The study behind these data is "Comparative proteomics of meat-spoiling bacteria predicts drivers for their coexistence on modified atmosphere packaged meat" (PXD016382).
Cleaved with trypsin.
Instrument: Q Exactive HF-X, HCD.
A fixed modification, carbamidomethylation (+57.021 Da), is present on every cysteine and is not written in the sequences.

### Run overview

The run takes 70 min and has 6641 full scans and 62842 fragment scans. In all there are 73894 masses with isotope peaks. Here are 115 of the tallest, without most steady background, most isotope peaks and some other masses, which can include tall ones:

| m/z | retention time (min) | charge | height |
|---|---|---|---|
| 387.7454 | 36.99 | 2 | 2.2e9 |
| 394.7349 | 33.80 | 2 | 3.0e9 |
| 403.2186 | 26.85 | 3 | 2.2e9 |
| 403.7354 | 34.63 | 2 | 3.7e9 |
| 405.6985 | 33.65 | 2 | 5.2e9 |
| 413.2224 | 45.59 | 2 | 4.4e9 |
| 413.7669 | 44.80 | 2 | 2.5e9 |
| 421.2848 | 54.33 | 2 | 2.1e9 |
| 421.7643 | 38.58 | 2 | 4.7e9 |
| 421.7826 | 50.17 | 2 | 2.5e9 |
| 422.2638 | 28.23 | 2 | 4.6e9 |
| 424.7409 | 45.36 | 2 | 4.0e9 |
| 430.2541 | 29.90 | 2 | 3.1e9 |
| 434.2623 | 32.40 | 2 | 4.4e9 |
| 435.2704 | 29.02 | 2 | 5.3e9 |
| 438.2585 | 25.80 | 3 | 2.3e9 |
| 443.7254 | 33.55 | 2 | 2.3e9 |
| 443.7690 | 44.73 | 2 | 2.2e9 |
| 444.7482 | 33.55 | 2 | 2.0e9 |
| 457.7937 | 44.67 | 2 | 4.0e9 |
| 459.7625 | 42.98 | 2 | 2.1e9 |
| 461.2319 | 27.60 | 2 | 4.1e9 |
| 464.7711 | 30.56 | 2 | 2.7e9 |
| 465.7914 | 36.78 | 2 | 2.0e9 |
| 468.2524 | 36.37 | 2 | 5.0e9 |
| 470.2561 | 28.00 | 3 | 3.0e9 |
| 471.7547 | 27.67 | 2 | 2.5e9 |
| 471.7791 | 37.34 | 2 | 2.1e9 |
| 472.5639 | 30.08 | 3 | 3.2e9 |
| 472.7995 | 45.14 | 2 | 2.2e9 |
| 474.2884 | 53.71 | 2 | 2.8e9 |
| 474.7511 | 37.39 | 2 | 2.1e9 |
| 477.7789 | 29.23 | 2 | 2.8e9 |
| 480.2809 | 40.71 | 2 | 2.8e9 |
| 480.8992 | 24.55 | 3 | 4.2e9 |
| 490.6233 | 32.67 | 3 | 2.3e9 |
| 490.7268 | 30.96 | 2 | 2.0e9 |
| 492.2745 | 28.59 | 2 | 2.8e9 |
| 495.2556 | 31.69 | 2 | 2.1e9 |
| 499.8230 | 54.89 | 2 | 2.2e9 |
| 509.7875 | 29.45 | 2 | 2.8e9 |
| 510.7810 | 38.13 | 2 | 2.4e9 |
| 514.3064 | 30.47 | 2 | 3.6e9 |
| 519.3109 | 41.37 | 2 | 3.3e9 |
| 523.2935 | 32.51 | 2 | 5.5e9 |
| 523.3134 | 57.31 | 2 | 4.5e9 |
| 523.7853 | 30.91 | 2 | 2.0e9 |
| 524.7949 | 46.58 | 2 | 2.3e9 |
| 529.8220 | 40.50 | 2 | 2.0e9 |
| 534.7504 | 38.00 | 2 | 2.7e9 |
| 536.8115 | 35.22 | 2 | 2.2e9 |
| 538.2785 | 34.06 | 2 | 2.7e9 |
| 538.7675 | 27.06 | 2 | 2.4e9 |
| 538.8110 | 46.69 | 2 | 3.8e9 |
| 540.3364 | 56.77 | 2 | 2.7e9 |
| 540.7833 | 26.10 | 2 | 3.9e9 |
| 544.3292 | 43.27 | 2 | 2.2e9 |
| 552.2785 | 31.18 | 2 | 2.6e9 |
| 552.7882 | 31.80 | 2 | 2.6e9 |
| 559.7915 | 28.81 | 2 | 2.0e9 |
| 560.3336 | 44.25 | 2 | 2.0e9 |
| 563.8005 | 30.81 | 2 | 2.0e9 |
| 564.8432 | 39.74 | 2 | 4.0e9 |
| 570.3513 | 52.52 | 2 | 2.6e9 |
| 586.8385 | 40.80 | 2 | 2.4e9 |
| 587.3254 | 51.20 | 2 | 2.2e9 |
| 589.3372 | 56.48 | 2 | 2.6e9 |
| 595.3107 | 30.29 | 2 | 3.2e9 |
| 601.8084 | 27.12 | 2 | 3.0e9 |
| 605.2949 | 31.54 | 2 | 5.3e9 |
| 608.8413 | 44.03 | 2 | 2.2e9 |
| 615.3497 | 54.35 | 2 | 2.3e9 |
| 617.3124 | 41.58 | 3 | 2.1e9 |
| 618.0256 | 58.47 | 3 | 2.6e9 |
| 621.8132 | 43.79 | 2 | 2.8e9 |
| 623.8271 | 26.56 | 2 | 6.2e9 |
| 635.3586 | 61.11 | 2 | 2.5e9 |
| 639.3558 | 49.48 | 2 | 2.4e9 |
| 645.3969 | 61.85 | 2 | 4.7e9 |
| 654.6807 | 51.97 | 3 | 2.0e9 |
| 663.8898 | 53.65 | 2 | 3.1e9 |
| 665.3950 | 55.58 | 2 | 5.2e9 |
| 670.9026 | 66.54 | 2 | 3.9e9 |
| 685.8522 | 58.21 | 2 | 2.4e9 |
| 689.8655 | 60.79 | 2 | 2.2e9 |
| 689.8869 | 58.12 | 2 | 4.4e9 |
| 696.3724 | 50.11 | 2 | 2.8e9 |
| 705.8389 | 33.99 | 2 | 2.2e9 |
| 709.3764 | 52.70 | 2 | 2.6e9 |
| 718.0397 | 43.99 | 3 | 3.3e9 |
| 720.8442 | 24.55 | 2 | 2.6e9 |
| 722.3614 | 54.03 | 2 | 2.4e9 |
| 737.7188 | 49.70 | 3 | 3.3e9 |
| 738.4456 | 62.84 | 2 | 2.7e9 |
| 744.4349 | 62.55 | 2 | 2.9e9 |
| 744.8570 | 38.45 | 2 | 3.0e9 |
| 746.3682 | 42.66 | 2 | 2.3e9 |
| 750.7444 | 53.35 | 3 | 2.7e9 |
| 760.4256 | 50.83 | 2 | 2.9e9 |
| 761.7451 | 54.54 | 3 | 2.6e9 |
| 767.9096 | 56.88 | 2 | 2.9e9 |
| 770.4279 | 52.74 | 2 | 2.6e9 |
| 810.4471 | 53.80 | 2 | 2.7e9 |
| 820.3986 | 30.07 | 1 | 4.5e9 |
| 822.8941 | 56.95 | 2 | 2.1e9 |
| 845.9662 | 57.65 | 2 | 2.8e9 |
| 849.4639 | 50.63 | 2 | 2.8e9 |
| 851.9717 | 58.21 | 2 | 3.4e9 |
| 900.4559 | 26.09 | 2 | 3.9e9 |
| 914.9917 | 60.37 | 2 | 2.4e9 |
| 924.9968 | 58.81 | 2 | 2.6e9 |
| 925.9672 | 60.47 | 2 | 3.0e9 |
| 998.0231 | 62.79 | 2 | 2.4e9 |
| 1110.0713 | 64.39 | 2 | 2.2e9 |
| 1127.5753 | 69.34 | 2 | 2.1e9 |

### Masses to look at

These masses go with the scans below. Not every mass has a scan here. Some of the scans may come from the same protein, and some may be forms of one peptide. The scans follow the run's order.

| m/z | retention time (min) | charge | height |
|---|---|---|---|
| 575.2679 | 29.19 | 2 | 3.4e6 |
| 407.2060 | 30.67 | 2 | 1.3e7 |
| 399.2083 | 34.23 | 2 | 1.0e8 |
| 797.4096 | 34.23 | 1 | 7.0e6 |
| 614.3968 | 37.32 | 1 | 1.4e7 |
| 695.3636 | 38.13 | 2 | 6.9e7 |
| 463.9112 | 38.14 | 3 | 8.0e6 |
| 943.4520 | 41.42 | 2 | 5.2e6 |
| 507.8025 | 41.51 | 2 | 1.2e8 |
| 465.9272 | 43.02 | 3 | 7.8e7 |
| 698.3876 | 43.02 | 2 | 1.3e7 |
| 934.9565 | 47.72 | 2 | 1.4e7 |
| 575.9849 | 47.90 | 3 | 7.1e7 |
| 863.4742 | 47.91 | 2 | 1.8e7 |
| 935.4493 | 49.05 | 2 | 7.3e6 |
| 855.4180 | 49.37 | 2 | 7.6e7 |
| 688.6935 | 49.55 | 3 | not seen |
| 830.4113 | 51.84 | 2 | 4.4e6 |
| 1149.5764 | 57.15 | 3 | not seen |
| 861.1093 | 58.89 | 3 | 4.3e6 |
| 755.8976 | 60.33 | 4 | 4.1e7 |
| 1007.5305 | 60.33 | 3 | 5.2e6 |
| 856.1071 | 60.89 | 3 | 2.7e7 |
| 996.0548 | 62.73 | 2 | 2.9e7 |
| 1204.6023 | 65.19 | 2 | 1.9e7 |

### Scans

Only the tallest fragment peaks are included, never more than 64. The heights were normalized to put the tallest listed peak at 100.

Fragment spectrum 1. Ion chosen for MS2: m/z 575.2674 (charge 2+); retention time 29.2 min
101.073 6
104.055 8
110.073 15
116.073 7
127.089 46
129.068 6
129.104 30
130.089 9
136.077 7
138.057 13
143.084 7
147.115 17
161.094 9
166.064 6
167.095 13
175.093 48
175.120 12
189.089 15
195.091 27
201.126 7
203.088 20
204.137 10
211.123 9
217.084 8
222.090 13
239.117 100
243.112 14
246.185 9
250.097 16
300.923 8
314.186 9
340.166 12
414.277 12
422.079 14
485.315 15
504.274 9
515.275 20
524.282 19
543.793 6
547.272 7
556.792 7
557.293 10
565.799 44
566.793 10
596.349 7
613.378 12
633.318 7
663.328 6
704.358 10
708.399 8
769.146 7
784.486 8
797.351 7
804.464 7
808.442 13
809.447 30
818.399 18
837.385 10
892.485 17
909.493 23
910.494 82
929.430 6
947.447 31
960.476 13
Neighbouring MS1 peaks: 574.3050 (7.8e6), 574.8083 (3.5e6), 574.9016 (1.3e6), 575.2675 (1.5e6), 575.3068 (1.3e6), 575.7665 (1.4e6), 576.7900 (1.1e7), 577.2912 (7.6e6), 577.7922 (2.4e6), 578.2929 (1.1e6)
Proposed sequence: AMENAEEEVK
Estimated probability: 0.99
Not ruled out: -
Annotation: 104.055 [imm. M]; 129.104 [y1-H2O]; 130.089 [y1-NH3]; 147.115 [y1]; 175.093 [a2]; 203.088 [b2]; 246.185 [y2]; 504.274 [y4]; 633.318 [y5]; 704.358 [y6]; 818.399 [y7]; 929.430 [y8-H2O]; 947.447 [y8]

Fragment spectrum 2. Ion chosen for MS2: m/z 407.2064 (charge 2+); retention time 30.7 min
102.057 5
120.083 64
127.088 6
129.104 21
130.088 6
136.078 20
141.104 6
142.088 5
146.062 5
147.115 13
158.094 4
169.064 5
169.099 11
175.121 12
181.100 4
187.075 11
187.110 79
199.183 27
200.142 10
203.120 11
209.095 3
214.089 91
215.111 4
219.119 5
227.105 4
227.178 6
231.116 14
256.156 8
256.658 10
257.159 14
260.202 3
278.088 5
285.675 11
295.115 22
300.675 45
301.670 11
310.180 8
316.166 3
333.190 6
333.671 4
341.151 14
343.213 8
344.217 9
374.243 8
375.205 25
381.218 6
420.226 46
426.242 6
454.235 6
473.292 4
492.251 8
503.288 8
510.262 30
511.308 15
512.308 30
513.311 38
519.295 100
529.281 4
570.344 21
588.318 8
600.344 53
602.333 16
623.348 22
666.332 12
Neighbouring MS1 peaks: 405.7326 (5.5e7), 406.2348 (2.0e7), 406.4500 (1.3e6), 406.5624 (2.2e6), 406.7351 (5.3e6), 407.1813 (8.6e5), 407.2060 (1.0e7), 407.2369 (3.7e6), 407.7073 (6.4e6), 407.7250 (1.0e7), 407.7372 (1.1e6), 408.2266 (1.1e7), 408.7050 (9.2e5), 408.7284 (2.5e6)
Proposed sequence: FM[Oxidation]VSTGR
Estimated probability: 0.99
Not ruled out: -
Annotation: 120.083 [imm. F]; 158.094 [y1-NH3]; 175.121 [y1]; 231.116 [b2-CH4SO]; 295.115 [b2]; 301.670 [y6-CH4SO 2+]; 316.166 [y3-NH3]; 333.190 [y3]; 333.671 [y6 2+]; 375.205 [precursor-CH4SO 2+]; 420.226 [y4]; 519.295 [y5]; 602.333 [y6-CH4SO]; 666.332 [y6]

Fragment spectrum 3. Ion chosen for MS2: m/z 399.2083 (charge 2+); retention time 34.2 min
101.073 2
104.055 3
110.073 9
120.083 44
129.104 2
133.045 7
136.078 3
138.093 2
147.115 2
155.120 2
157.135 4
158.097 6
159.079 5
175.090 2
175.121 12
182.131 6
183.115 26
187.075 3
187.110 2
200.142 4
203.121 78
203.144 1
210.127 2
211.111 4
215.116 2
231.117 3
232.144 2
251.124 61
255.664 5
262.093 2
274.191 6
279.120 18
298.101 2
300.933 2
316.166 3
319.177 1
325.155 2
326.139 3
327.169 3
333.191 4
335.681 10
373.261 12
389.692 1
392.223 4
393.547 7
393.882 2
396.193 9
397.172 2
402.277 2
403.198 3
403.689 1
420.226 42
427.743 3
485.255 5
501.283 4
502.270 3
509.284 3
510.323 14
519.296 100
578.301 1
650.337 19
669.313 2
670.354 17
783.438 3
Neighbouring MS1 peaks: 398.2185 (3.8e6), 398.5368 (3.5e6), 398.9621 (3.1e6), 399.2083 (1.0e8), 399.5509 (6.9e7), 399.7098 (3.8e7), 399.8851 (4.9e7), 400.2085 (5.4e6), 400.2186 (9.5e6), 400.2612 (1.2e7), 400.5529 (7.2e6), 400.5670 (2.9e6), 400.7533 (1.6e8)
Compared with scan 2, the neutral mass is about 16.00 Da lighter. Recurring here: scan 2's y1, y3, y4 and y5. Shifted by that mass: scan 2's b2 to 279.120, y6 to 650.337.
Proposed sequence: FMVSTGR
Estimated probability: 0.99
Not ruled out: -
Annotation: 104.055 [imm. M]; 120.083 [imm. F]; 158.097 [y1-NH3]; 159.079 [internal TG]; 175.121 [y1]; 187.110 [internal VS]; 215.116 [y2-NH3]; 231.117 [internal MV]; 232.144 [y2]; 251.124 [a2]; 279.120 [b2]; 316.166 [y3-NH3]; 333.191 [y3]; 403.198 [y4-NH3]; 420.226 [y4]; 501.283 [y5-H2O]; 502.270 [y5-NH3]; 519.296 [y5]; 650.337 [y6]
Probably mixed in: QVDAICHVVR (3+, m/z 399.55): 274.191 [y2]; 373.261 [y3]; 510.323 [y4]; 670.354 [y5]; 783.438 [y6]

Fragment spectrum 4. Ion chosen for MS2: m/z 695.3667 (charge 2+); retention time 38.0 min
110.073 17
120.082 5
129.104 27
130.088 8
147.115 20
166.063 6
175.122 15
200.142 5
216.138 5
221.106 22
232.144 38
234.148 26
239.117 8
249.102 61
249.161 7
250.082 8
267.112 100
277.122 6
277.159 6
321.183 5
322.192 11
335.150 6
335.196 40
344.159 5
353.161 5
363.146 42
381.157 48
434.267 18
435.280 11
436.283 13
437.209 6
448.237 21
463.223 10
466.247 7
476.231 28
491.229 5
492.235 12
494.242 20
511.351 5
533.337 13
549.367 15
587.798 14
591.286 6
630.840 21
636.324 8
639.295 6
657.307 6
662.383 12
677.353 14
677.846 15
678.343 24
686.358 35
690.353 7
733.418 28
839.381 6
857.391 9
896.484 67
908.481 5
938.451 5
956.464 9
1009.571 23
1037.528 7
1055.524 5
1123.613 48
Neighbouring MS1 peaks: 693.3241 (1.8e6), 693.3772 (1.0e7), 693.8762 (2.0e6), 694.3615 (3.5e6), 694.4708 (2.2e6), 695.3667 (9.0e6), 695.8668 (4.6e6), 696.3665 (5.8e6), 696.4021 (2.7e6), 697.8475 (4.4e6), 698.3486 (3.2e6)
Proposed sequence: EHNIYAEVVTSK
Estimated probability: 0.99
Not ruled out: -
Annotation: 110.073 [imm. H]; 129.104 [y1-H2O]; 130.088 [y1-NH3]; 147.115 [y1]; 216.138 [y2-H2O]; 234.148 [y2]; 239.117 [a2]; 249.102 [b2-H2O]; 249.161 [internal IY-CO]; 267.112 [b2]; 277.159 [internal IY]; 335.196 [y3]; 353.161 [a3]; 363.146 [b3-H2O]; 381.157 [b3]; 434.267 [y4]; 463.223 [internal YAEV]; 466.247 [a4]; 476.231 [b4-H2O]; 494.242 [b4]; 533.337 [y5]; 630.840 [y11 2+]; 639.295 [b5-H2O]; 657.307 [b5]; 662.383 [y6]; 686.358 [precursor-H2O 2+]; 733.418 [y7]; 839.381 [b7-H2O]; 857.391 [b7]; 896.484 [y8]; 938.451 [b8-H2O]; 956.464 [b8]; 1009.571 [y9]; 1055.524 [b9]; 1123.613 [y10]

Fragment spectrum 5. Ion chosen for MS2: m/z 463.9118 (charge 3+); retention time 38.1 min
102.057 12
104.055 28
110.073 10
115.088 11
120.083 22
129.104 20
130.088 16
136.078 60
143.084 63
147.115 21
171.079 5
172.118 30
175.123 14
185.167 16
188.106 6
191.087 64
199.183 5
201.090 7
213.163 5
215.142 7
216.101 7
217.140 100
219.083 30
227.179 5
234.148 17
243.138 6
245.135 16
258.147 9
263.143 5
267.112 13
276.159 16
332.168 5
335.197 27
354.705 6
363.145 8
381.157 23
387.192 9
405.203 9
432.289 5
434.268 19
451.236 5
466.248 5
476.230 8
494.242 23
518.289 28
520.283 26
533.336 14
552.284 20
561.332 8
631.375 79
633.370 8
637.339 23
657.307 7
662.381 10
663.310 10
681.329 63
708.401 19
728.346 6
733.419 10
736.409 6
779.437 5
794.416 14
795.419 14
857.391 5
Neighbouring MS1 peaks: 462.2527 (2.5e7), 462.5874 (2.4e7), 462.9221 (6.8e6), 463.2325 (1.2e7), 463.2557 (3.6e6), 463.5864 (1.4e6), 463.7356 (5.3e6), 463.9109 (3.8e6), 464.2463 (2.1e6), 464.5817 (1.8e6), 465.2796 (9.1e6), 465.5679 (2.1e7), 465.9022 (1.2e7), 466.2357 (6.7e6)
Same neutral mass as scan 4, at another charge and at about the same time. Recurring here: scan 4's b7, y1, y2, y3, y4, y5, y6 and y7.
Proposed sequence: EHNIYAEVVTSK
Estimated probability: 0.99
Not ruled out: -
Annotation: 102.057 [a1]; 110.073 [imm. H]; 129.104 [y1-H2O]; 130.088 [y1-NH3]; 136.078 [imm. Y]; 147.115 [y1]; 234.148 [y2]; 267.112 [b2]; 335.197 [y3]; 363.145 [b3-H2O]; 381.157 [b3]; 434.268 [y4]; 466.248 [a4]; 476.230 [b4-H2O]; 494.242 [b4]; 533.336 [y5]; 657.307 [b5]; 662.381 [y6]; 728.346 [b6]; 733.419 [y7]; 857.391 [b7]

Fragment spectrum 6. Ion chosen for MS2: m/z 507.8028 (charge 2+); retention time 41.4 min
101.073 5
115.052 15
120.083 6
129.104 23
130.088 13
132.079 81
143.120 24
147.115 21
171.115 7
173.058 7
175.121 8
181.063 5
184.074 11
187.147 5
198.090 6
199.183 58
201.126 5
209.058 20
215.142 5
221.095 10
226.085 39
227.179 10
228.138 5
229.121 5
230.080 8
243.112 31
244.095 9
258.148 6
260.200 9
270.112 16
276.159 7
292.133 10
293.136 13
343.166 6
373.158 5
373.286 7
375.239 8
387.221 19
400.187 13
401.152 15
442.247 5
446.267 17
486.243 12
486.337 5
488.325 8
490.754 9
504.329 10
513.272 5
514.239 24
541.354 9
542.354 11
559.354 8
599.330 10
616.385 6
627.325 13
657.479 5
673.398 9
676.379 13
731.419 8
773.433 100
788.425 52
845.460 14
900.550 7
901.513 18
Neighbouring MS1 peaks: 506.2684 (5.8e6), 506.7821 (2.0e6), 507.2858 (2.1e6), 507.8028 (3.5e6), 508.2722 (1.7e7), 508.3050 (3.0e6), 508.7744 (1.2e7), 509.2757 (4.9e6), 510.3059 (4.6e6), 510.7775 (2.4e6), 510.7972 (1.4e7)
Proposed sequence: IIDNIGIEK
Estimated probability: 0.99
Not ruled out: -
Annotation: 129.104 [y1-H2O]; 130.088 [y1-NH3]; 147.115 [y1]; 199.183 [a2]; 227.179 [b2]; 258.148 [y2-H2O]; 276.159 [y2]; 343.166 [internal IDN]; 400.187 [internal DNIG]; 446.267 [y4]; 559.354 [y5]; 673.398 [y6]; 788.425 [y7]; 901.513 [y8]

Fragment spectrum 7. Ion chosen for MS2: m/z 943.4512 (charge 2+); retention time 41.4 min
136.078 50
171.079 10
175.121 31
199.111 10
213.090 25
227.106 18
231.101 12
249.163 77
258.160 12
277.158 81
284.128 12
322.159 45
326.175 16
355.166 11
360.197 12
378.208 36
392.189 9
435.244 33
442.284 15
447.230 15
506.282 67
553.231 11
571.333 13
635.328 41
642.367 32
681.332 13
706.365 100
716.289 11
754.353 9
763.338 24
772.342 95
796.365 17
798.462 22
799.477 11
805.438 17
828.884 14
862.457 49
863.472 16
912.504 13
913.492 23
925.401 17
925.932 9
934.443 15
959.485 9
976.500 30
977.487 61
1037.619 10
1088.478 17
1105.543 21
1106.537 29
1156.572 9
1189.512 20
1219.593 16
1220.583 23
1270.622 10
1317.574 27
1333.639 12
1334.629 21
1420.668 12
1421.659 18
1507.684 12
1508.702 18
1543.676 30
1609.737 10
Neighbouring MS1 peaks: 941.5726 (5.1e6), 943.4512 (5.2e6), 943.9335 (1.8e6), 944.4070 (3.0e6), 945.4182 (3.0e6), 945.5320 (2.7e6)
Proposed sequence: YLTSSNNENGVAEAIM[Oxidation]R at M+1
Estimated probability: 0.90
Not ruled out: -
Annotation: 136.078 [imm. Y]; 175.121 [y1]; 249.163 [a2]; 258.160 [y2-CH4SO]; 277.158 [b2]; 322.159 [y2]; 360.197 [b3-H2O]; 378.208 [b3]; 435.244 [y3]; 442.284 [y4-CH4SO]; 447.230 [b4-H2O]; 506.282 [y4]; 635.328 [y5]; 642.367 [y6-CH4SO]; 706.365 [y6]; 754.353 [y14 2+]; 763.338 [b7-NH3]; 796.365 [y15-NH3 2+]; 798.462 [y8-CH4SO]; 805.438 [y7]; 862.457 [y8]; 912.504 [y9-CH4SO]; 934.443 [precursor-NH3 2+]; 976.500 [y9]; 1105.543 [y10]; 1106.537 [y10 iso1]; 1219.593 [y11]; 1333.639 [y12]; 1420.668 [y13]; 1421.659 [y13 iso1]
Probably mixed in: ETLPEGATYEDGDTFNK (2+, m/z 943.93): 231.101 [b2]; 681.332 [y6]; 925.401 [y8]; 1189.512 [y10]; 1317.574 [y12]; 1543.676 [y14]

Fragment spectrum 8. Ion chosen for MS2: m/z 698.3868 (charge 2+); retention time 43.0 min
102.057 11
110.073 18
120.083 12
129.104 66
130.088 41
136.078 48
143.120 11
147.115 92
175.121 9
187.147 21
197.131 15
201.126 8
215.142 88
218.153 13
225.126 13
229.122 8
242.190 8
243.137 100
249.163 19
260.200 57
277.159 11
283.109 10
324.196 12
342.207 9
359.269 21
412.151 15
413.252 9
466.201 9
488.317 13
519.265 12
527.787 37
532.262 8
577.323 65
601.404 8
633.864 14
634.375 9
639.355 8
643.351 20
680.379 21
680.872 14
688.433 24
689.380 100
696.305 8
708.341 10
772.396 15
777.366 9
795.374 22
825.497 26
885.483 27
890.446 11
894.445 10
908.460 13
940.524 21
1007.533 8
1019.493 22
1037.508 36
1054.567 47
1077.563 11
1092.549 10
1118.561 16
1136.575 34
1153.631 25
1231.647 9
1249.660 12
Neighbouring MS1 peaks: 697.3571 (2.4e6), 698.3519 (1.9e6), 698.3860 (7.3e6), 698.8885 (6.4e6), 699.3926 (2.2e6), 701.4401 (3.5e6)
Proposed sequence: ELVNDHSIEVLK
Estimated probability: 0.99
Not ruled out: -
Annotation: 102.057 [a1]; 110.073 [imm. H]; 129.104 [y1-H2O]; 130.088 [y1-NH3]; 147.115 [y1]; 201.126 [internal SI]; 215.142 [a2]; 225.126 [b2-H2O]; 229.122 [internal EV]; 242.190 [y2-H2O]; 243.137 [b2]; 260.200 [y2]; 324.196 [b3-H2O]; 342.207 [b3]; 359.269 [y3]; 413.252 [y7 2+]; 488.317 [y4]; 527.787 [y9 2+]; 577.323 [y10 2+]; 601.404 [y5]; 633.864 [y11 2+]; 688.433 [y6]; 689.380 [precursor-H2O 2+]; 708.341 [b6]; 777.366 [b7-H2O]; 795.374 [b7]; 825.497 [y7]; 890.446 [b8-H2O]; 908.460 [b8]; 940.524 [y8]; 1019.493 [b9-H2O]; 1037.508 [b9]; 1054.567 [y9]; 1118.561 [b10-H2O]; 1136.575 [b10]; 1153.631 [y10]; 1231.647 [b11-H2O]; 1249.660 [b11]

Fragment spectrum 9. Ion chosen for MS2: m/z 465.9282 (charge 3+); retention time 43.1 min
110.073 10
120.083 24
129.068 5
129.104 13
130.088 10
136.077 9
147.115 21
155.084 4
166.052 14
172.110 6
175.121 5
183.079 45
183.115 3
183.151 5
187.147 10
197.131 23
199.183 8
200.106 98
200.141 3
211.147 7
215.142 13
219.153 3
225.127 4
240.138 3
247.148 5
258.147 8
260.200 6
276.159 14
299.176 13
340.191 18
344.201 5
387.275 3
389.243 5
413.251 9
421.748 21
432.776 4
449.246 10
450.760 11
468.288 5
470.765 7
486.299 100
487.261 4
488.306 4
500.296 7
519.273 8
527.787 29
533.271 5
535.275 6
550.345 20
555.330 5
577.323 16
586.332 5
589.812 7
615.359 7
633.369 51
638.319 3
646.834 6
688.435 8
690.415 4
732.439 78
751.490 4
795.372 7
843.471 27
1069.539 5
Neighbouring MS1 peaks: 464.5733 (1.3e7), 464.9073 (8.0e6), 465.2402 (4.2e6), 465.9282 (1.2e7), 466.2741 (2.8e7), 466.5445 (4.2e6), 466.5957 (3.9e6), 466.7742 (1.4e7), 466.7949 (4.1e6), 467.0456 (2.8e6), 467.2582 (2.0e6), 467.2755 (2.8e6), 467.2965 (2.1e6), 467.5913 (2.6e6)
Same neutral mass as scan 8, in a different charge state and at about the same time. Shared peaks include scan 8's b7, y1, y2, y6, y7 2+, y9 2+ and y10 2+.
Proposed sequence: ELVNDHSIEVLK
Estimated probability: 0.99
Not ruled out: -
Annotation: 110.073 [imm. H]; 129.104 [y1-H2O]; 130.088 [y1-NH3]; 147.115 [y1]; 215.142 [a2]; 225.127 [b2-H2O]; 260.200 [y2]; 413.251 [y7 2+]; 470.765 [y8 2+]; 519.273 [y9-NH3 2+]; 527.787 [y9 2+]; 577.323 [y10 2+]; 688.435 [y6]; 795.372 [b7]
Probably mixed in: AQVFPLEK (2+, m/z 466.27): 200.106 [b2]; 276.159 [y2]; 299.176 [b3]; 389.243 [y3]; 486.299 [y4]; 633.369 [y5]; 732.439 [y6]

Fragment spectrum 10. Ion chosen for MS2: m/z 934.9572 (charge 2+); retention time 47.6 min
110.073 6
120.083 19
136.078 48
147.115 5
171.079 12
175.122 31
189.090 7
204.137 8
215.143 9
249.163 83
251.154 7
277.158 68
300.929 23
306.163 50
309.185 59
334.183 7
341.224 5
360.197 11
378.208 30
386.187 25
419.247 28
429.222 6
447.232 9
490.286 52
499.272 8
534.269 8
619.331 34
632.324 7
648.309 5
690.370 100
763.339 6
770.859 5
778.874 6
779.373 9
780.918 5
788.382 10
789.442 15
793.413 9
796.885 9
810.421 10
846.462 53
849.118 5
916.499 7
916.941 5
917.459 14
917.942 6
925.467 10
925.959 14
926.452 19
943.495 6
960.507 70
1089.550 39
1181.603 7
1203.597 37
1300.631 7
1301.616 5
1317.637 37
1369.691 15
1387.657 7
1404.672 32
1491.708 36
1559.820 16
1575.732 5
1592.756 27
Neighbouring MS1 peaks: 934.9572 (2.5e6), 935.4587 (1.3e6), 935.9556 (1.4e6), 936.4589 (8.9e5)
Proposed sequence: YLTSSNNENGVAEAIMR
Estimated probability: 0.99
Not ruled out: -
Annotation: 136.078 [imm. Y]; 171.079 [internal TS-H2O]; 175.122 [y1]; 189.090 [internal TS]; 215.143 [internal LT]; 249.163 [a2]; 277.158 [b2]; 306.163 [y2]; 360.197 [b3-H2O]; 378.208 [b3]; 419.247 [y3]; 447.232 [b4-H2O]; 490.286 [y4]; 619.331 [y5]; 648.309 [b6-H2O]; 690.370 [y6]; 763.339 [b7-NH3]; 789.442 [y7]; 796.885 [y15 2+]; 846.462 [y8]; 925.959 [precursor-H2O 2+]; 926.452 [precursor-NH3 2+]; 960.507 [y9]; 1089.550 [y10]; 1203.597 [y11]; 1317.637 [y12]; 1387.657 [y13-NH3]; 1404.672 [y13]; 1491.708 [y14]; 1575.732 [y15-NH3]; 1592.756 [y15]

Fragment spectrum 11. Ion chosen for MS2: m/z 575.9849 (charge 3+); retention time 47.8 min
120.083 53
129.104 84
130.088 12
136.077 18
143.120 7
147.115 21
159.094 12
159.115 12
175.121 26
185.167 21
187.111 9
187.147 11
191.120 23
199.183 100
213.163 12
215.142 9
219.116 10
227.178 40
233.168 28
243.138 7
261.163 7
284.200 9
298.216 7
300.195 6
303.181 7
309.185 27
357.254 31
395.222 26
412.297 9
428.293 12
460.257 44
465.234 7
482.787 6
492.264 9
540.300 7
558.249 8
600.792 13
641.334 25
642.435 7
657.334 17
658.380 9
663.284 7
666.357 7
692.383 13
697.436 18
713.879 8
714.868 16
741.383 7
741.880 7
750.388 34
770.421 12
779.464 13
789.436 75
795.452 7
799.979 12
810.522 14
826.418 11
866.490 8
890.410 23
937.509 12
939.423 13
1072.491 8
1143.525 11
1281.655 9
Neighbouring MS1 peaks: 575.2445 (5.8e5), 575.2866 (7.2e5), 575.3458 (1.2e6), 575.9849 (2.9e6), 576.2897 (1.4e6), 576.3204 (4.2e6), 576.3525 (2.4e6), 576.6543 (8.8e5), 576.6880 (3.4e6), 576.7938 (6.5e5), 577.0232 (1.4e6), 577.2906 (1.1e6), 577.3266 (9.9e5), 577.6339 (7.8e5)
Proposed sequence: LIAFSDDGQHTLAPIK
Estimated probability: 0.99
Not ruled out: -
Annotation: 120.083 [imm. F]; 129.104 [y1-H2O]; 130.088 [y1-NH3]; 147.115 [y1]; 199.183 [a2]; 227.178 [b2]; 298.216 [b3]; 357.254 [y3]; 428.293 [y4]; 482.787 [y9 2+]; 540.300 [y10 2+]; 641.334 [y12 2+]; 714.868 [y13 2+]; 741.383 [y14-H2O 2+]; 741.880 [y14-NH3 2+]; 750.388 [y14 2+]; 1281.655 [y12]

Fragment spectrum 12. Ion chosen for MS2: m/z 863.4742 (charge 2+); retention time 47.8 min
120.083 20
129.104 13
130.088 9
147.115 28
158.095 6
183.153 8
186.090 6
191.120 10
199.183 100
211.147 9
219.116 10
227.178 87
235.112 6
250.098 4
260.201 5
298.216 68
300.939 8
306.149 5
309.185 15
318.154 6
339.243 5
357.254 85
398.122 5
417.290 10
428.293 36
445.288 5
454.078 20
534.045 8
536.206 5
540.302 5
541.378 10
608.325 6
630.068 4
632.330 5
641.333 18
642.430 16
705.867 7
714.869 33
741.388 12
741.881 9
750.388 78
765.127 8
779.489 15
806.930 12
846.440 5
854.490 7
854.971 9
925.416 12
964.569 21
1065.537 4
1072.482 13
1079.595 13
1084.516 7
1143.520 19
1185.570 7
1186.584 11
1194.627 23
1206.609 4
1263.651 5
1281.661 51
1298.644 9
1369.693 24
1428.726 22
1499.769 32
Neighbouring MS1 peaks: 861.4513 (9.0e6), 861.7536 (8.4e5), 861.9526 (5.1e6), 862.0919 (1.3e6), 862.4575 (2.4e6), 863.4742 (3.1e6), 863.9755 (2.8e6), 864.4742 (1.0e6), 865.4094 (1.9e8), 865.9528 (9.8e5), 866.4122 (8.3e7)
The same neutral mass as scan 11, at another charge and at about the same time. The peaks in common include that scan's y1, y3, y4, y10 2+, y12, y12 2+, y13 2+ and y14 2+.
Proposed sequence: LIAFSDDGQHTLAPIK
Estimated probability: 0.99
Not ruled out: -
Annotation: 120.083 [imm. F]; 129.104 [y1-H2O]; 130.088 [y1-NH3]; 147.115 [y1]; 158.095 [internal GQ-CO]; 183.153 [internal PI-CO]; 186.090 [internal GQ]; 191.120 [internal AF-CO]; 199.183 [a2]; 211.147 [internal PI]; 219.116 [internal AF]; 227.178 [b2]; 235.112 [internal FS]; 260.201 [y2]; 298.216 [b3]; 306.149 [internal AFS]; 339.243 [y3-H2O]; 357.254 [y3]; 417.290 [a4]; 428.293 [y4]; 445.288 [b4]; 540.302 [y10 2+]; 541.378 [y5]; 632.330 [y12-H2O 2+]; 641.333 [y12 2+]; 642.430 [y6]; 705.867 [y13-H2O 2+]; 714.869 [y13 2+]; 741.388 [y14-H2O 2+]; 741.881 [y14-NH3 2+]; 750.388 [y14 2+]; 779.489 [y7]; 806.930 [y15 2+]; 964.569 [y9]; 1079.595 [y10]; 1084.516 [b10]; 1185.570 [b11]; 1194.627 [y11]; 1263.651 [y12-H2O]; 1281.661 [y12]; 1298.644 [b12]; 1369.693 [b13]; 1428.726 [y13]; 1499.769 [y14]

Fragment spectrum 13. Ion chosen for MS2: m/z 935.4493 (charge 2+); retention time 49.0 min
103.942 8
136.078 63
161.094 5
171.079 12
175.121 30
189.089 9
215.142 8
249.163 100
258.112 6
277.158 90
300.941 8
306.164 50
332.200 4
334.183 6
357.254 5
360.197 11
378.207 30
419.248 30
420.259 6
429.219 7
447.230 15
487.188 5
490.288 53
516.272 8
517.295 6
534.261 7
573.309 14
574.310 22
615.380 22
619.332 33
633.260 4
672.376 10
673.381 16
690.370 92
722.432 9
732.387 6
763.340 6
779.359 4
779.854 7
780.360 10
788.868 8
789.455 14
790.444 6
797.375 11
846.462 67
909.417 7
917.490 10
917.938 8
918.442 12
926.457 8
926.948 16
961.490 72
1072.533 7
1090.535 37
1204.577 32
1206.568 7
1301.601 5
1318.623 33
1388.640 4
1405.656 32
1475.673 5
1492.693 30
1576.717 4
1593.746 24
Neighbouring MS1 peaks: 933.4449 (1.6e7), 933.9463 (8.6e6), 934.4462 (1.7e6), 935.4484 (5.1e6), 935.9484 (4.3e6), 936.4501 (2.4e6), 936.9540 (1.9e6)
Against scan 10, this peptide measures about 0.98 Da heavier. The peaks in common include that scan's b3, y1, y2, y3, y4, y5, y6 and y8. Moved by the same mass: scan 10's y9 to 961.490, y10 to 1090.535, y11 to 1204.577, y12 to 1318.623, y13 to 1405.656.
Proposed sequence: YLTSSNNEN[Deamidated]GVAEAIMR
Estimated probability: 0.99
Not ruled out: -
Annotation: 136.078 [imm. Y]; 161.094 [internal TS-CO]; 171.079 [internal TS-H2O]; 175.121 [y1]; 189.089 [internal TS]; 215.142 [internal LT]; 249.163 [a2]; 277.158 [b2]; 306.164 [y2]; 360.197 [b3-H2O]; 378.207 [b3]; 419.248 [y3]; 447.230 [b4-H2O]; 490.288 [y4]; 534.261 [b5-H2O]; 619.332 [y5]; 690.370 [y6]; 763.340 [b7-NH3]; 780.360 [b7]; 797.375 [y15 2+]; 846.462 [y8]; 961.490 [y9]; 1072.533 [y10-H2O]; 1090.535 [y10]; 1204.577 [y11]; 1301.601 [y12-NH3]; 1318.623 [y12]; 1388.640 [y13-NH3]; 1405.656 [y13]; 1475.673 [y14-NH3]; 1492.693 [y14]; 1576.717 [y15-NH3]; 1593.746 [y15]

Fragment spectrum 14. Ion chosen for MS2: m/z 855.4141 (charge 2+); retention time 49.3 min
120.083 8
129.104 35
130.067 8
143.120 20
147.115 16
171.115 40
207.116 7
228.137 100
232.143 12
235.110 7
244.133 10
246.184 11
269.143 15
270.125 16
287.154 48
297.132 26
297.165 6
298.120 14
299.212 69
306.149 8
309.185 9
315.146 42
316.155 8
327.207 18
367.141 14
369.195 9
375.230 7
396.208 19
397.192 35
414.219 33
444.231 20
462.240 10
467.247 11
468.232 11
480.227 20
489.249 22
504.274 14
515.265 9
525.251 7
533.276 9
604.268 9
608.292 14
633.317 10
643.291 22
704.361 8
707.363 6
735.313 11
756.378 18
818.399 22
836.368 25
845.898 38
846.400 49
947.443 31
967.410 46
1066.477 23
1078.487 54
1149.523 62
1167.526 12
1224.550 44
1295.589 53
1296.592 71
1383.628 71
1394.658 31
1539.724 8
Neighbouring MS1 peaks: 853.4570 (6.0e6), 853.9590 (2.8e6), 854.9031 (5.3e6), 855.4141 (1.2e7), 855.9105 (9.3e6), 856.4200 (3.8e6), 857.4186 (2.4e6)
Compared with scan 1, the neutral mass is about 560.29 Da heavier. Shared peaks include scan 1's y1, y2, y4, y5, y6, y7 and y8.
Proposed sequence: VAGVSFAMENAEEEVK
Estimated probability: 0.99
Not ruled out: -
Annotation: 120.083 [imm. F]; 129.104 [y1-H2O]; 143.120 [a2]; 147.115 [y1]; 171.115 [b2]; 228.137 [b3]; 244.133 [internal GVS]; 246.184 [y2]; 299.212 [a4]; 306.149 [internal SFA]; 327.207 [b4]; 375.230 [y3]; 504.274 [y4]; 633.317 [y5]; 704.361 [y6]; 818.399 [y7]; 947.443 [y8]; 1078.487 [y9]; 1149.523 [y10]; 1296.592 [y11]; 1383.628 [y12]; 1539.724 [y14]
Probably mixed in: QWVAGTVMTMDQEGR (2+, m/z 854.90): 232.143 [y2]; 414.219 [b3]; 489.249 [y4]; 735.313 [y6]; 836.368 [y7]; 967.410 [y8]; 1066.477 [y9]; 1167.526 [y10]; 1224.550 [y11]; 1295.589 [y12]; 1394.658 [y13]

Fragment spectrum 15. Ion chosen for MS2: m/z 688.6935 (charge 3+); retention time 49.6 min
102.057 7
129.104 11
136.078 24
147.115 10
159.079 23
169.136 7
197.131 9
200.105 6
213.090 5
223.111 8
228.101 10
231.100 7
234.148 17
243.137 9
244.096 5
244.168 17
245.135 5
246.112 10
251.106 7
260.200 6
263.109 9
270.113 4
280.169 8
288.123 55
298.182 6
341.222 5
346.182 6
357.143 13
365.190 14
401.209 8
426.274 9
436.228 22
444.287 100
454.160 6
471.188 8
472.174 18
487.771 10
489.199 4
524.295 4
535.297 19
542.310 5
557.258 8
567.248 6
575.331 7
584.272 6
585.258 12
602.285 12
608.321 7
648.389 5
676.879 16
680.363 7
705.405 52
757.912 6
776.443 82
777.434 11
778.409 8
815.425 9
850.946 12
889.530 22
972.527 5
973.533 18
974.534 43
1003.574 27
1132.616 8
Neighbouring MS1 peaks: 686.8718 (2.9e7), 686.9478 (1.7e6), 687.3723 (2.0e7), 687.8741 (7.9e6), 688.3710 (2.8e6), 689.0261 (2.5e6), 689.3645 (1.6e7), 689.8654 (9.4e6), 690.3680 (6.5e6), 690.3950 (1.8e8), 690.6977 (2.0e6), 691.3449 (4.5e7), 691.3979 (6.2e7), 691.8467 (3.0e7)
Proposed sequence: no confident match

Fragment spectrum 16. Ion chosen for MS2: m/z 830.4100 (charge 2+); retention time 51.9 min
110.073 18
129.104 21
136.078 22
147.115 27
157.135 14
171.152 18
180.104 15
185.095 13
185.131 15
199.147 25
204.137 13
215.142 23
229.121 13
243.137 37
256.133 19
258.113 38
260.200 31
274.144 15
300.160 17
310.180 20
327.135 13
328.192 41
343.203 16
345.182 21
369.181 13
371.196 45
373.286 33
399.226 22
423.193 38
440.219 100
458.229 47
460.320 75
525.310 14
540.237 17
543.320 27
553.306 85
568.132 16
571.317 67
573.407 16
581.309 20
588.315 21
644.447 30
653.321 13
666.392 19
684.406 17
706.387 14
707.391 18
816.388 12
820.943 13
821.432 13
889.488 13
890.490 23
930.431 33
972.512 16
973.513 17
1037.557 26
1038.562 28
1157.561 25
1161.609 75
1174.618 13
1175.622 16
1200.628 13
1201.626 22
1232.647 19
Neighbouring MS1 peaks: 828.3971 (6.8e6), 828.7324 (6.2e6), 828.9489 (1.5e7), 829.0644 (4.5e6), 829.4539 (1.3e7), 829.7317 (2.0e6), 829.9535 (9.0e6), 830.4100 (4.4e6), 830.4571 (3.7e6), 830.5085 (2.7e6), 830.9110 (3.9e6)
Proposed sequence: LELM[Oxidation]NINYIDDYK
Estimated probability: 0.90
Not ruled out: -
Annotation: 129.104 [y1-H2O]; 136.078 [imm. Y]; 147.115 [y1]; 215.142 [a2]; 243.137 [b2]; 310.180 [y2]; 540.237 [y4]; 553.306 [b5-CH4SO]; 653.321 [y5]; 666.392 [b6-CH4SO]; 816.388 [y6]; 930.431 [y7]; 1157.561 [y9]

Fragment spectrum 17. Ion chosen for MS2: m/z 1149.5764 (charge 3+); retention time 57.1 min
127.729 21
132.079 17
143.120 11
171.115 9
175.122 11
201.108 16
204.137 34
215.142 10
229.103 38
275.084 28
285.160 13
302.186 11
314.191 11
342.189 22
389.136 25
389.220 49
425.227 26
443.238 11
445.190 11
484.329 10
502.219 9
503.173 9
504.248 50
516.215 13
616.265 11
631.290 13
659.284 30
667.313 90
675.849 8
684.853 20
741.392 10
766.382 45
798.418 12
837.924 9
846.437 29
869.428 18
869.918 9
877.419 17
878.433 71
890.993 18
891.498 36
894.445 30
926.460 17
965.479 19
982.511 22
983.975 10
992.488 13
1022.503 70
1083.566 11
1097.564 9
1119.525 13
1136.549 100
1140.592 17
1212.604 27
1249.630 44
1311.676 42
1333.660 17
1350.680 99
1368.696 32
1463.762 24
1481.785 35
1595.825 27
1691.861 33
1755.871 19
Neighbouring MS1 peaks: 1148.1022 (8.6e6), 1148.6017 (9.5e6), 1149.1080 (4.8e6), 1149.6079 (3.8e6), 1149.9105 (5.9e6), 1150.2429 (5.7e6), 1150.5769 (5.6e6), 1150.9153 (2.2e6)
Proposed sequence: GYTEAHPLLTEVGINCPMITLNGAQVYDGQGK
Estimated probability: 0.99
Not ruled out: -
Annotation: 143.120 [internal GI-CO]; 171.115 [internal GI]; 201.108 [internal PM-CO]; 204.137 [y2]; 215.142 [internal LT]; 229.103 [internal PM]; 275.084 [internal NC]; 285.160 [internal GIN]; 342.189 [internal PMI]; 389.136 [internal CPM]; 389.220 [y4]; 443.238 [internal PMIT]; 445.190 [internal GINC]; 502.219 [internal CPMI]; 504.248 [y5]; 631.290 [a6]; 659.284 [b6]; 667.313 [y6]; 675.849 [y13 2+]; 684.853 [b13 2+]; 741.392 [b14 2+]; 766.382 [y7]; 798.418 [b15 2+]; 837.924 [y16-NH3 2+]; 846.437 [y16 2+]; 869.428 [b8]; 869.918 [b16-NH3 2+]; 877.419 [y8-NH3]; 878.433 [b16 2+]; 894.445 [y8]; 926.460 [y17 2+]; 965.479 [y9]; 982.511 [b9]; 983.975 [b18-NH3 2+]; 992.488 [b18 2+]; 1022.503 [y10]; 1083.566 [b10]; 1119.525 [y11-NH3]; 1136.549 [y11]; 1212.604 [b11]; 1249.630 [y12]; 1311.676 [b12]; 1333.660 [y13-NH3]; 1350.680 [y13]; 1368.696 [b13]; 1463.762 [y14]; 1481.785 [b14]; 1595.825 [b15]; 1691.861 [y16]; 1755.871 [b16]

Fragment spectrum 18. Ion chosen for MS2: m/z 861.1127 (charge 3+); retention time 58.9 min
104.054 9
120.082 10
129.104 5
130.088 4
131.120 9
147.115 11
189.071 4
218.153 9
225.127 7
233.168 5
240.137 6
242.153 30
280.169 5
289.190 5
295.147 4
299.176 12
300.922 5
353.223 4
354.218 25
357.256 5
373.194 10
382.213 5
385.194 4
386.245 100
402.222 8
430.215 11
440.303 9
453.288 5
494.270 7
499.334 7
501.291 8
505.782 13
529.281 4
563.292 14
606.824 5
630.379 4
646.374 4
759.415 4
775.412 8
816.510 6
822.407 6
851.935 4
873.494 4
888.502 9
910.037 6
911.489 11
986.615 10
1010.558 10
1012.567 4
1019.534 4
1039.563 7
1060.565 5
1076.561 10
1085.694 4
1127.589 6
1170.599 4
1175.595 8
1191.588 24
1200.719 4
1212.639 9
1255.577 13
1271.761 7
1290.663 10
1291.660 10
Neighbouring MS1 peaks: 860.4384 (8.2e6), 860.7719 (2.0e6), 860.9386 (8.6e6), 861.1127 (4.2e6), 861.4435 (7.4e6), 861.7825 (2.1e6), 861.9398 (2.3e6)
Proposed sequence: RLGIPMENVMAIGDNFNDVSM[Oxidation]LK at M+1
Estimated probability: 0.90
Not ruled out: -
Annotation: 104.054 [imm. M]; 120.082 [imm. F]; 129.104 [y1-H2O]; 130.088 [y1-NH3]; 147.115 [y1]; 440.303 [b4]; 494.270 [y4]; 505.782 [b9 2+]; 606.824 [b11 2+]; 822.407 [y7]; 911.489 [b8]; 1010.558 [b9]; 1019.534 [y9-CH4SO]; 1212.639 [b11]; 1255.577 [y11]

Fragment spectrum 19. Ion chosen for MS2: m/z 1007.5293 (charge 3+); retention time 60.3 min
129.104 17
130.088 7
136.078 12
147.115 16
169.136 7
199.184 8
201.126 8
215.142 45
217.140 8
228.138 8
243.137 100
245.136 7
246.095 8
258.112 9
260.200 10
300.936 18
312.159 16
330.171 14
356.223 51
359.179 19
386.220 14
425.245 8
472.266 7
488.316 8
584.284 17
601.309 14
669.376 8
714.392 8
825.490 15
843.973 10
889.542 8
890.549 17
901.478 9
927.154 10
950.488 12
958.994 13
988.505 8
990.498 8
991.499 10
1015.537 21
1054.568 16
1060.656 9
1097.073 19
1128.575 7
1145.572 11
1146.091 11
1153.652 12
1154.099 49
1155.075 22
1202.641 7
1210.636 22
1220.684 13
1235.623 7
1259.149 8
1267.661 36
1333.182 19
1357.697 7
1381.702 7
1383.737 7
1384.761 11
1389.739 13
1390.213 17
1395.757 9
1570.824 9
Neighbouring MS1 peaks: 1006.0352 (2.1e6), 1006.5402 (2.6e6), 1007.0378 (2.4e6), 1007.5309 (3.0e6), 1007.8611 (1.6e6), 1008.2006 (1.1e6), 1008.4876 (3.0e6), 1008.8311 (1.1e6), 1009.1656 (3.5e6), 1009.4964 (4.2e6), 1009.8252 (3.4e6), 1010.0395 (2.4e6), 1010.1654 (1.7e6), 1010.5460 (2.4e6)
Against scan 9, this peptide measures about 1624.80 Da heavier. The peaks in common include scan 9's y1 and y2. Moved by the same mass, divided by the ion's charge: that scan's y10 2+ to 1389.739 (y23 2+ here).
Proposed sequence: LELMNINYIDDYKELVNDHSIEVLK
Estimated probability: 0.99
Not ruled out: -
Annotation: 129.104 [y1-H2O]; 130.088 [y1-NH3]; 136.078 [imm. Y]; 147.115 [y1]; 201.126 [internal SI]; 215.142 [a2]; 217.140 [internal LM-CO]; 228.138 [internal NI]; 243.137 [b2]; 245.136 [internal LM]; 246.095 [internal MN]; 260.200 [y2]; 312.159 [internal SIE-H2O]; 330.171 [internal SIE]; 356.223 [b3]; 359.179 [internal LMN]; 472.266 [internal LMNI]; 488.316 [y4]; 584.284 [b5-NH3]; 601.309 [b5]; 714.392 [b6]; 825.490 [y7]; 843.973 [y14 2+]; 901.478 [y15 2+]; 950.488 [y16-NH3 2+]; 958.994 [y16 2+]; 991.499 [b8]; 1015.537 [y17 2+]; 1054.568 [y9]; 1097.073 [y18 2+]; 1145.572 [y19-NH3 2+]; 1154.099 [y19 2+]; 1210.636 [y20 2+]; 1259.149 [y21-NH3 2+]; 1267.661 [y21 2+]; 1333.182 [y22 2+]; 1389.739 [y23 2+]; 1395.757 [y12]

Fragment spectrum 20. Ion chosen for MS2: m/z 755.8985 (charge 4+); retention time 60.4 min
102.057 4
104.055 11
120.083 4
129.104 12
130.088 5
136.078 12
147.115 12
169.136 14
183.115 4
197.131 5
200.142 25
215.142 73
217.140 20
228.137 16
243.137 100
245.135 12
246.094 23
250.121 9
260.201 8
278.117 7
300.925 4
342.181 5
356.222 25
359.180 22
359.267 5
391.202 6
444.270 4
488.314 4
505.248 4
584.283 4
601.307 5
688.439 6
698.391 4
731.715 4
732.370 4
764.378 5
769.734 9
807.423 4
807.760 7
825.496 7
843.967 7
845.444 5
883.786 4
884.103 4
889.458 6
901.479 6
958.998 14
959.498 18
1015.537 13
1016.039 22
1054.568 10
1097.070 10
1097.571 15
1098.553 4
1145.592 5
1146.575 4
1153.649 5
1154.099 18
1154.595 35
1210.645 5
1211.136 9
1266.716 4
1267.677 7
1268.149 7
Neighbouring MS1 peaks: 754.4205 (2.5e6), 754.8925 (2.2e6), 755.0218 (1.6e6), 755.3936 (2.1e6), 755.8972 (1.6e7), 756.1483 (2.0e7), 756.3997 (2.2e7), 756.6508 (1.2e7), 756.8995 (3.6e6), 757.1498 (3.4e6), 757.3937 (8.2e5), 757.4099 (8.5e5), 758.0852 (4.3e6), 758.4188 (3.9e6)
Same neutral mass as scan 19, in a different charge state and at about the same time. Recurring here: scan 19's y14 2+, y15 2+, y16 2+, y17 2+, y18 2+, y19 2+, y20 2+ and y21 2+.
Proposed sequence: LELMNINYIDDYKELVNDHSIEVLK
Estimated probability: 0.99
Not ruled out: -
Annotation: 102.057 [imm. E]; 104.055 [imm. M]; 129.104 [y1-H2O]; 130.088 [y1-NH3]; 136.078 [imm. Y]; 147.115 [y1]; 200.142 [internal NI-CO]; 215.142 [a2]; 217.140 [internal LM-CO]; 228.137 [internal NI]; 243.137 [b2]; 245.135 [internal LM]; 246.094 [internal MN]; 250.121 [internal NY-CO]; 260.201 [y2]; 278.117 [internal NY]; 342.181 [internal NIN]; 356.222 [b3]; 359.180 [internal LMN]; 359.267 [y3]; 391.202 [internal INY]; 488.314 [y4]; 505.248 [internal NINY]; 584.283 [b5-NH3]; 601.307 [b5]; 688.439 [y6]; 698.391 [y12 2+]; 731.715 [y18 3+]; 769.734 [y19 3+]; 807.423 [y20 3+]; 807.760 [y20 3+ iso1]; 825.496 [y7]; 843.967 [y14 2+]; 845.444 [y21 3+]; 901.479 [y15 2+]; 958.998 [y16 2+]; 959.498 [y16 2+ iso1]; 1015.537 [y17 2+]; 1016.039 [y17 2+ iso1]; 1054.568 [y9]; 1097.070 [y18 2+]; 1097.571 [y18 2+ iso1]; 1098.553 [b18 2+]; 1145.592 [y19-NH3 2+]; 1153.649 [y10]; 1154.099 [y19 2+]; 1154.595 [y19 2+ iso1]; 1210.645 [y20 2+]; 1211.136 [y20 2+ iso1]; 1266.716 [y11]; 1267.677 [y21 2+]

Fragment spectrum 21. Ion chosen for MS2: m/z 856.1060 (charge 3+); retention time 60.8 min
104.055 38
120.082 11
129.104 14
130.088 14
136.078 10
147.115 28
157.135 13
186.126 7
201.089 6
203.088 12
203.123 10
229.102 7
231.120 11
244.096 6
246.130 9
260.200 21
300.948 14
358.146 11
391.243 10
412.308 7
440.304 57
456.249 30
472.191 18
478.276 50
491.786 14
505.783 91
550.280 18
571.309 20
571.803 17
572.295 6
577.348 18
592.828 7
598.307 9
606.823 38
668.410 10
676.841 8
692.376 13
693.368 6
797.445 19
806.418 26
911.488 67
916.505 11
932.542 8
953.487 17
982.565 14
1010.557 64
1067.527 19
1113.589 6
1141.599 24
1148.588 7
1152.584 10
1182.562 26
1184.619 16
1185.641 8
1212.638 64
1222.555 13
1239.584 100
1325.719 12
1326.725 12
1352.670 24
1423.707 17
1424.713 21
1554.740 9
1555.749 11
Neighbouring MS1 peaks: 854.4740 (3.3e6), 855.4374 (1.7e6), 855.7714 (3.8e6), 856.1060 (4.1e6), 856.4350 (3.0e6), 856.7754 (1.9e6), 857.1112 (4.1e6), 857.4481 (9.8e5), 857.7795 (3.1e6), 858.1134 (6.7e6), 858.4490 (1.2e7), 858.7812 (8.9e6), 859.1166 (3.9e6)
Proposed sequence: RLGIPMENVMAIGDNFNDVSMLK at M+2
Estimated probability: 0.99
Not ruled out: -
Annotation: 104.055 [imm. M]; 120.082 [imm. F]; 129.104 [y1-H2O]; 130.088 [y1-NH3]; 147.115 [y1]; 203.088 [internal MA]; 203.123 [internal VM-CO]; 229.102 [internal PM]; 231.120 [internal VM]; 244.096 [internal EN]; 260.200 [y2]; 358.146 [internal PME]; 391.243 [y3]; 412.308 [a4]; 440.304 [b4]; 456.249 [b8 2+]; 472.191 [internal PMEN]; 478.276 [y4]; 505.783 [b9 2+]; 571.309 [b10 2+]; 577.348 [y5]; 598.307 [b11-NH3 2+]; 606.823 [b11 2+]; 676.841 [y12 2+]; 692.376 [y6]; 797.445 [b7]; 806.418 [y7]; 911.488 [b8]; 953.487 [y8]; 982.565 [a9]; 1010.557 [b9]; 1067.527 [y9]; 1141.599 [b10]; 1182.562 [y10]; 1212.638 [b11]; 1222.555 [y11-NH3]; 1239.584 [y11]; 1325.719 [b12]; 1326.725 [b12 iso1]; 1352.670 [y12]; 1423.707 [y13]; 1424.713 [y13 iso1]; 1554.740 [y14]; 1555.749 [y14 iso1]

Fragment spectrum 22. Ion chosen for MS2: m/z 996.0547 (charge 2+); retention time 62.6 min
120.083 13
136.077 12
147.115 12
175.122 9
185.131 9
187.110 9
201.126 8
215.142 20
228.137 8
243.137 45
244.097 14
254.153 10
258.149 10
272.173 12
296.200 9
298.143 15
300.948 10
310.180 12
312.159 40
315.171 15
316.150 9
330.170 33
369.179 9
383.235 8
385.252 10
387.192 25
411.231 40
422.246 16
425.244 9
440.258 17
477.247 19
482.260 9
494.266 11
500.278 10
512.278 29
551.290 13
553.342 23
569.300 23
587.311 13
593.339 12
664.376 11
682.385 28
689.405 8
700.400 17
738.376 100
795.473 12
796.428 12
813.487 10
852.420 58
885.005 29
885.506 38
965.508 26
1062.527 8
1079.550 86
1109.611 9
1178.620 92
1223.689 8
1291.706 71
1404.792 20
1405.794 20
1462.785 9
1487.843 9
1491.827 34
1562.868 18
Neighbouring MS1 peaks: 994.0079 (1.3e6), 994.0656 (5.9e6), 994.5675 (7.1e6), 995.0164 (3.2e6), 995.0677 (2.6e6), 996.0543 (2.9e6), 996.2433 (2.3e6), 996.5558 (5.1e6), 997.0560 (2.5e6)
Proposed sequence: IESVASLLVNLNPETTYK
Estimated probability: 0.99
Not ruled out: -
Annotation: 136.077 [imm. Y]; 147.115 [y1]; 187.110 [internal SV]; 201.126 [internal SL]; 215.142 [a2]; 228.137 [internal NL]; 243.137 [b2]; 258.149 [internal SVA]; 310.180 [y2]; 312.159 [b3-H2O]; 330.170 [b3]; 385.252 [internal ASLL]; 387.192 [internal ESVA]; 411.231 [y3]; 494.266 [y4-H2O]; 500.278 [b5]; 512.278 [y4]; 569.300 [b6-H2O]; 587.311 [b6]; 682.385 [b7-H2O]; 700.400 [b7]; 738.376 [y6]; 795.473 [b8-H2O]; 813.487 [b8]; 852.420 [y7]; 965.508 [y8]; 1062.527 [y9-NH3]; 1079.550 [y9]; 1178.620 [y10]; 1291.706 [y11]; 1404.792 [y12]; 1405.794 [y12 iso1]; 1462.785 [b14-NH3]; 1491.827 [y13]; 1562.868 [y14]

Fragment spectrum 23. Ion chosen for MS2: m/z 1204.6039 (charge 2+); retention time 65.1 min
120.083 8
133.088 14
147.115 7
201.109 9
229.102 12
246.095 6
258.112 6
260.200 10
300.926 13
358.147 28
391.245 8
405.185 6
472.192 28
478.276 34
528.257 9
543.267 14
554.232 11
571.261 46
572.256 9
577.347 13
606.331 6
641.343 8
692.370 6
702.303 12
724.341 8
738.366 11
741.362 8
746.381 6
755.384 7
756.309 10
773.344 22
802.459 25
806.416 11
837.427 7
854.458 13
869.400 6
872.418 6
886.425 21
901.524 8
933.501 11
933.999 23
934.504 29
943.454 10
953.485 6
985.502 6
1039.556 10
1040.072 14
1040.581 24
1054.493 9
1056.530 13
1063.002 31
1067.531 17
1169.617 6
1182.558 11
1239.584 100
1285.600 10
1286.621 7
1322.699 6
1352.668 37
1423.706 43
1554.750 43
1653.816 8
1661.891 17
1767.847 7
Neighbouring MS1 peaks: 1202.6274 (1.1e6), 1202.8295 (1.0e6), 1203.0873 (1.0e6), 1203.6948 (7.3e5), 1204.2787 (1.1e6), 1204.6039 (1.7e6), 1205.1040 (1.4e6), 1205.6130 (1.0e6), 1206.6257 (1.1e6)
Proposed sequence: LGIPMENVMAIGDNFNDVSMLK
Estimated probability: 0.99
Not ruled out: -
Annotation: 120.083 [imm. F]; 147.115 [y1]; 201.109 [internal PM-CO]; 229.102 [internal PM]; 260.200 [y2]; 358.147 [internal PME]; 391.245 [y3]; 472.192 [internal PMEN]; 478.276 [y4]; 571.261 [internal PMENV]; 577.347 [y5]; 641.343 [b6]; 692.370 [y6]; 702.303 [internal PMENVM]; 738.366 [b7-NH3]; 755.384 [b7]; 806.416 [y7]; 837.427 [b8-NH3]; 854.458 [b8]; 953.485 [y8]; 985.502 [b9]; 1054.493 [y19-NH3 2+]; 1056.530 [b10]; 1063.002 [y19 2+]; 1067.531 [y9]; 1169.617 [b11]; 1182.558 [y10]; 1239.584 [y11]; 1352.668 [y12]; 1423.706 [y13]; 1554.750 [y14]; 1653.816 [y15]; 1767.847 [y16]

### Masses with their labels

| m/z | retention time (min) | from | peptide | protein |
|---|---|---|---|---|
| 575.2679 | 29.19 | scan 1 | AMENAEEEVK | Cof-type HAD-IIB family hydrolase (A0AAW9JQ36) |
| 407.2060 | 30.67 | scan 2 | FM[Oxidation]VSTGR | Cof-type HAD-IIB family hydrolase (A0AAW9JQ36) |
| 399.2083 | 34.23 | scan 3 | FMVSTGR | Cof-type HAD-IIB family hydrolase (A0AAW9JQ36) |
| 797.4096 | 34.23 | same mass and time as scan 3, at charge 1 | FMVSTGR | Cof-type HAD-IIB family hydrolase (A0AAW9JQ36) |
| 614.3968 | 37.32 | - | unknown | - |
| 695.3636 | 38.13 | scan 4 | EHNIYAEVVTSK | Cof-type HAD-IIB family hydrolase (A0AAW9JQ36) |
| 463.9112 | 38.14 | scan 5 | EHNIYAEVVTSK | Cof-type HAD-IIB family hydrolase (A0AAW9JQ36) |
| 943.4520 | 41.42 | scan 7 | YLTSSNNENGVAEAIM[Oxidation]R at M+1 | Cof-type HAD-IIB family hydrolase (A0AAW9JQ36) |
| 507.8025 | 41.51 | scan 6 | IIDNIGIEK | Cof-type HAD-IIB family hydrolase (A0AAW9JQ36) |
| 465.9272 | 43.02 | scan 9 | ELVNDHSIEVLK | Cof-type HAD-IIB family hydrolase (A0AAW9JQ36) |
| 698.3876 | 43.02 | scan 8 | ELVNDHSIEVLK | Cof-type HAD-IIB family hydrolase (A0AAW9JQ36) |
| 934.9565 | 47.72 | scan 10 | YLTSSNNENGVAEAIMR | Cof-type HAD-IIB family hydrolase (A0AAW9JQ36) |
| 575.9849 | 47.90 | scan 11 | LIAFSDDGQHTLAPIK | Cof-type HAD-IIB family hydrolase (A0AAW9JQ36) |
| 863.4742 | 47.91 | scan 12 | LIAFSDDGQHTLAPIK | Cof-type HAD-IIB family hydrolase (A0AAW9JQ36) |
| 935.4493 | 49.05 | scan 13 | YLTSSNNEN[Deamidated]GVAEAIMR | Cof-type HAD-IIB family hydrolase (A0AAW9JQ36) |
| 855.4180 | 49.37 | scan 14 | VAGVSFAMENAEEEVK | Cof-type HAD-IIB family hydrolase (A0AAW9JQ36) |
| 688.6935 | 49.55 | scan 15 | unknown | - |
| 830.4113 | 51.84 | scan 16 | LELM[Oxidation]NINYIDDYK | Cof-type HAD-IIB family hydrolase (A0AAW9JQ36) |
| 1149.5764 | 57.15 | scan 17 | GYTEAHPLLTEVGINCPMITLNGAQVYDGQGK | Cof-type HAD-IIB family hydrolase (A0AAW9JQ36) |
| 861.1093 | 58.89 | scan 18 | RLGIPMENVMAIGDNFNDVSM[Oxidation]LK at M+1 | Cof-type HAD-IIB family hydrolase (A0AAW9JQ36) |
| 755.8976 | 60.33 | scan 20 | LELMNINYIDDYKELVNDHSIEVLK | Cof-type HAD-IIB family hydrolase (A0AAW9JQ36) |
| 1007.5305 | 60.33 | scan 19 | LELMNINYIDDYKELVNDHSIEVLK | Cof-type HAD-IIB family hydrolase (A0AAW9JQ36) |
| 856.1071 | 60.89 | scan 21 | RLGIPMENVMAIGDNFNDVSMLK at M+2 | Cof-type HAD-IIB family hydrolase (A0AAW9JQ36) |
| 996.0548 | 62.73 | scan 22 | IESVASLLVNLNPETTYK | Cof-type HAD-IIB family hydrolase (A0AAW9JQ36) |
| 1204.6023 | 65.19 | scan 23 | LGIPMENVMAIGDNFNDVSMLK | Cof-type HAD-IIB family hydrolase (A0AAW9JQ36) |

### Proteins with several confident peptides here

- Scans 1, 2, 3, 4, 5, 6, 7, 8, 9, 10, 11, 12, 13, 14, 16, 17, 18, 19, 20, 21, 22 and 23: 14 peptides of Cof-type HAD-IIB family hydrolase (RAK27_02875, A0AAW9JQ36). These scans cover residues 38-85, 97-108, 119-136, 146-186, 224-262 and 267-283 of its 289 residues.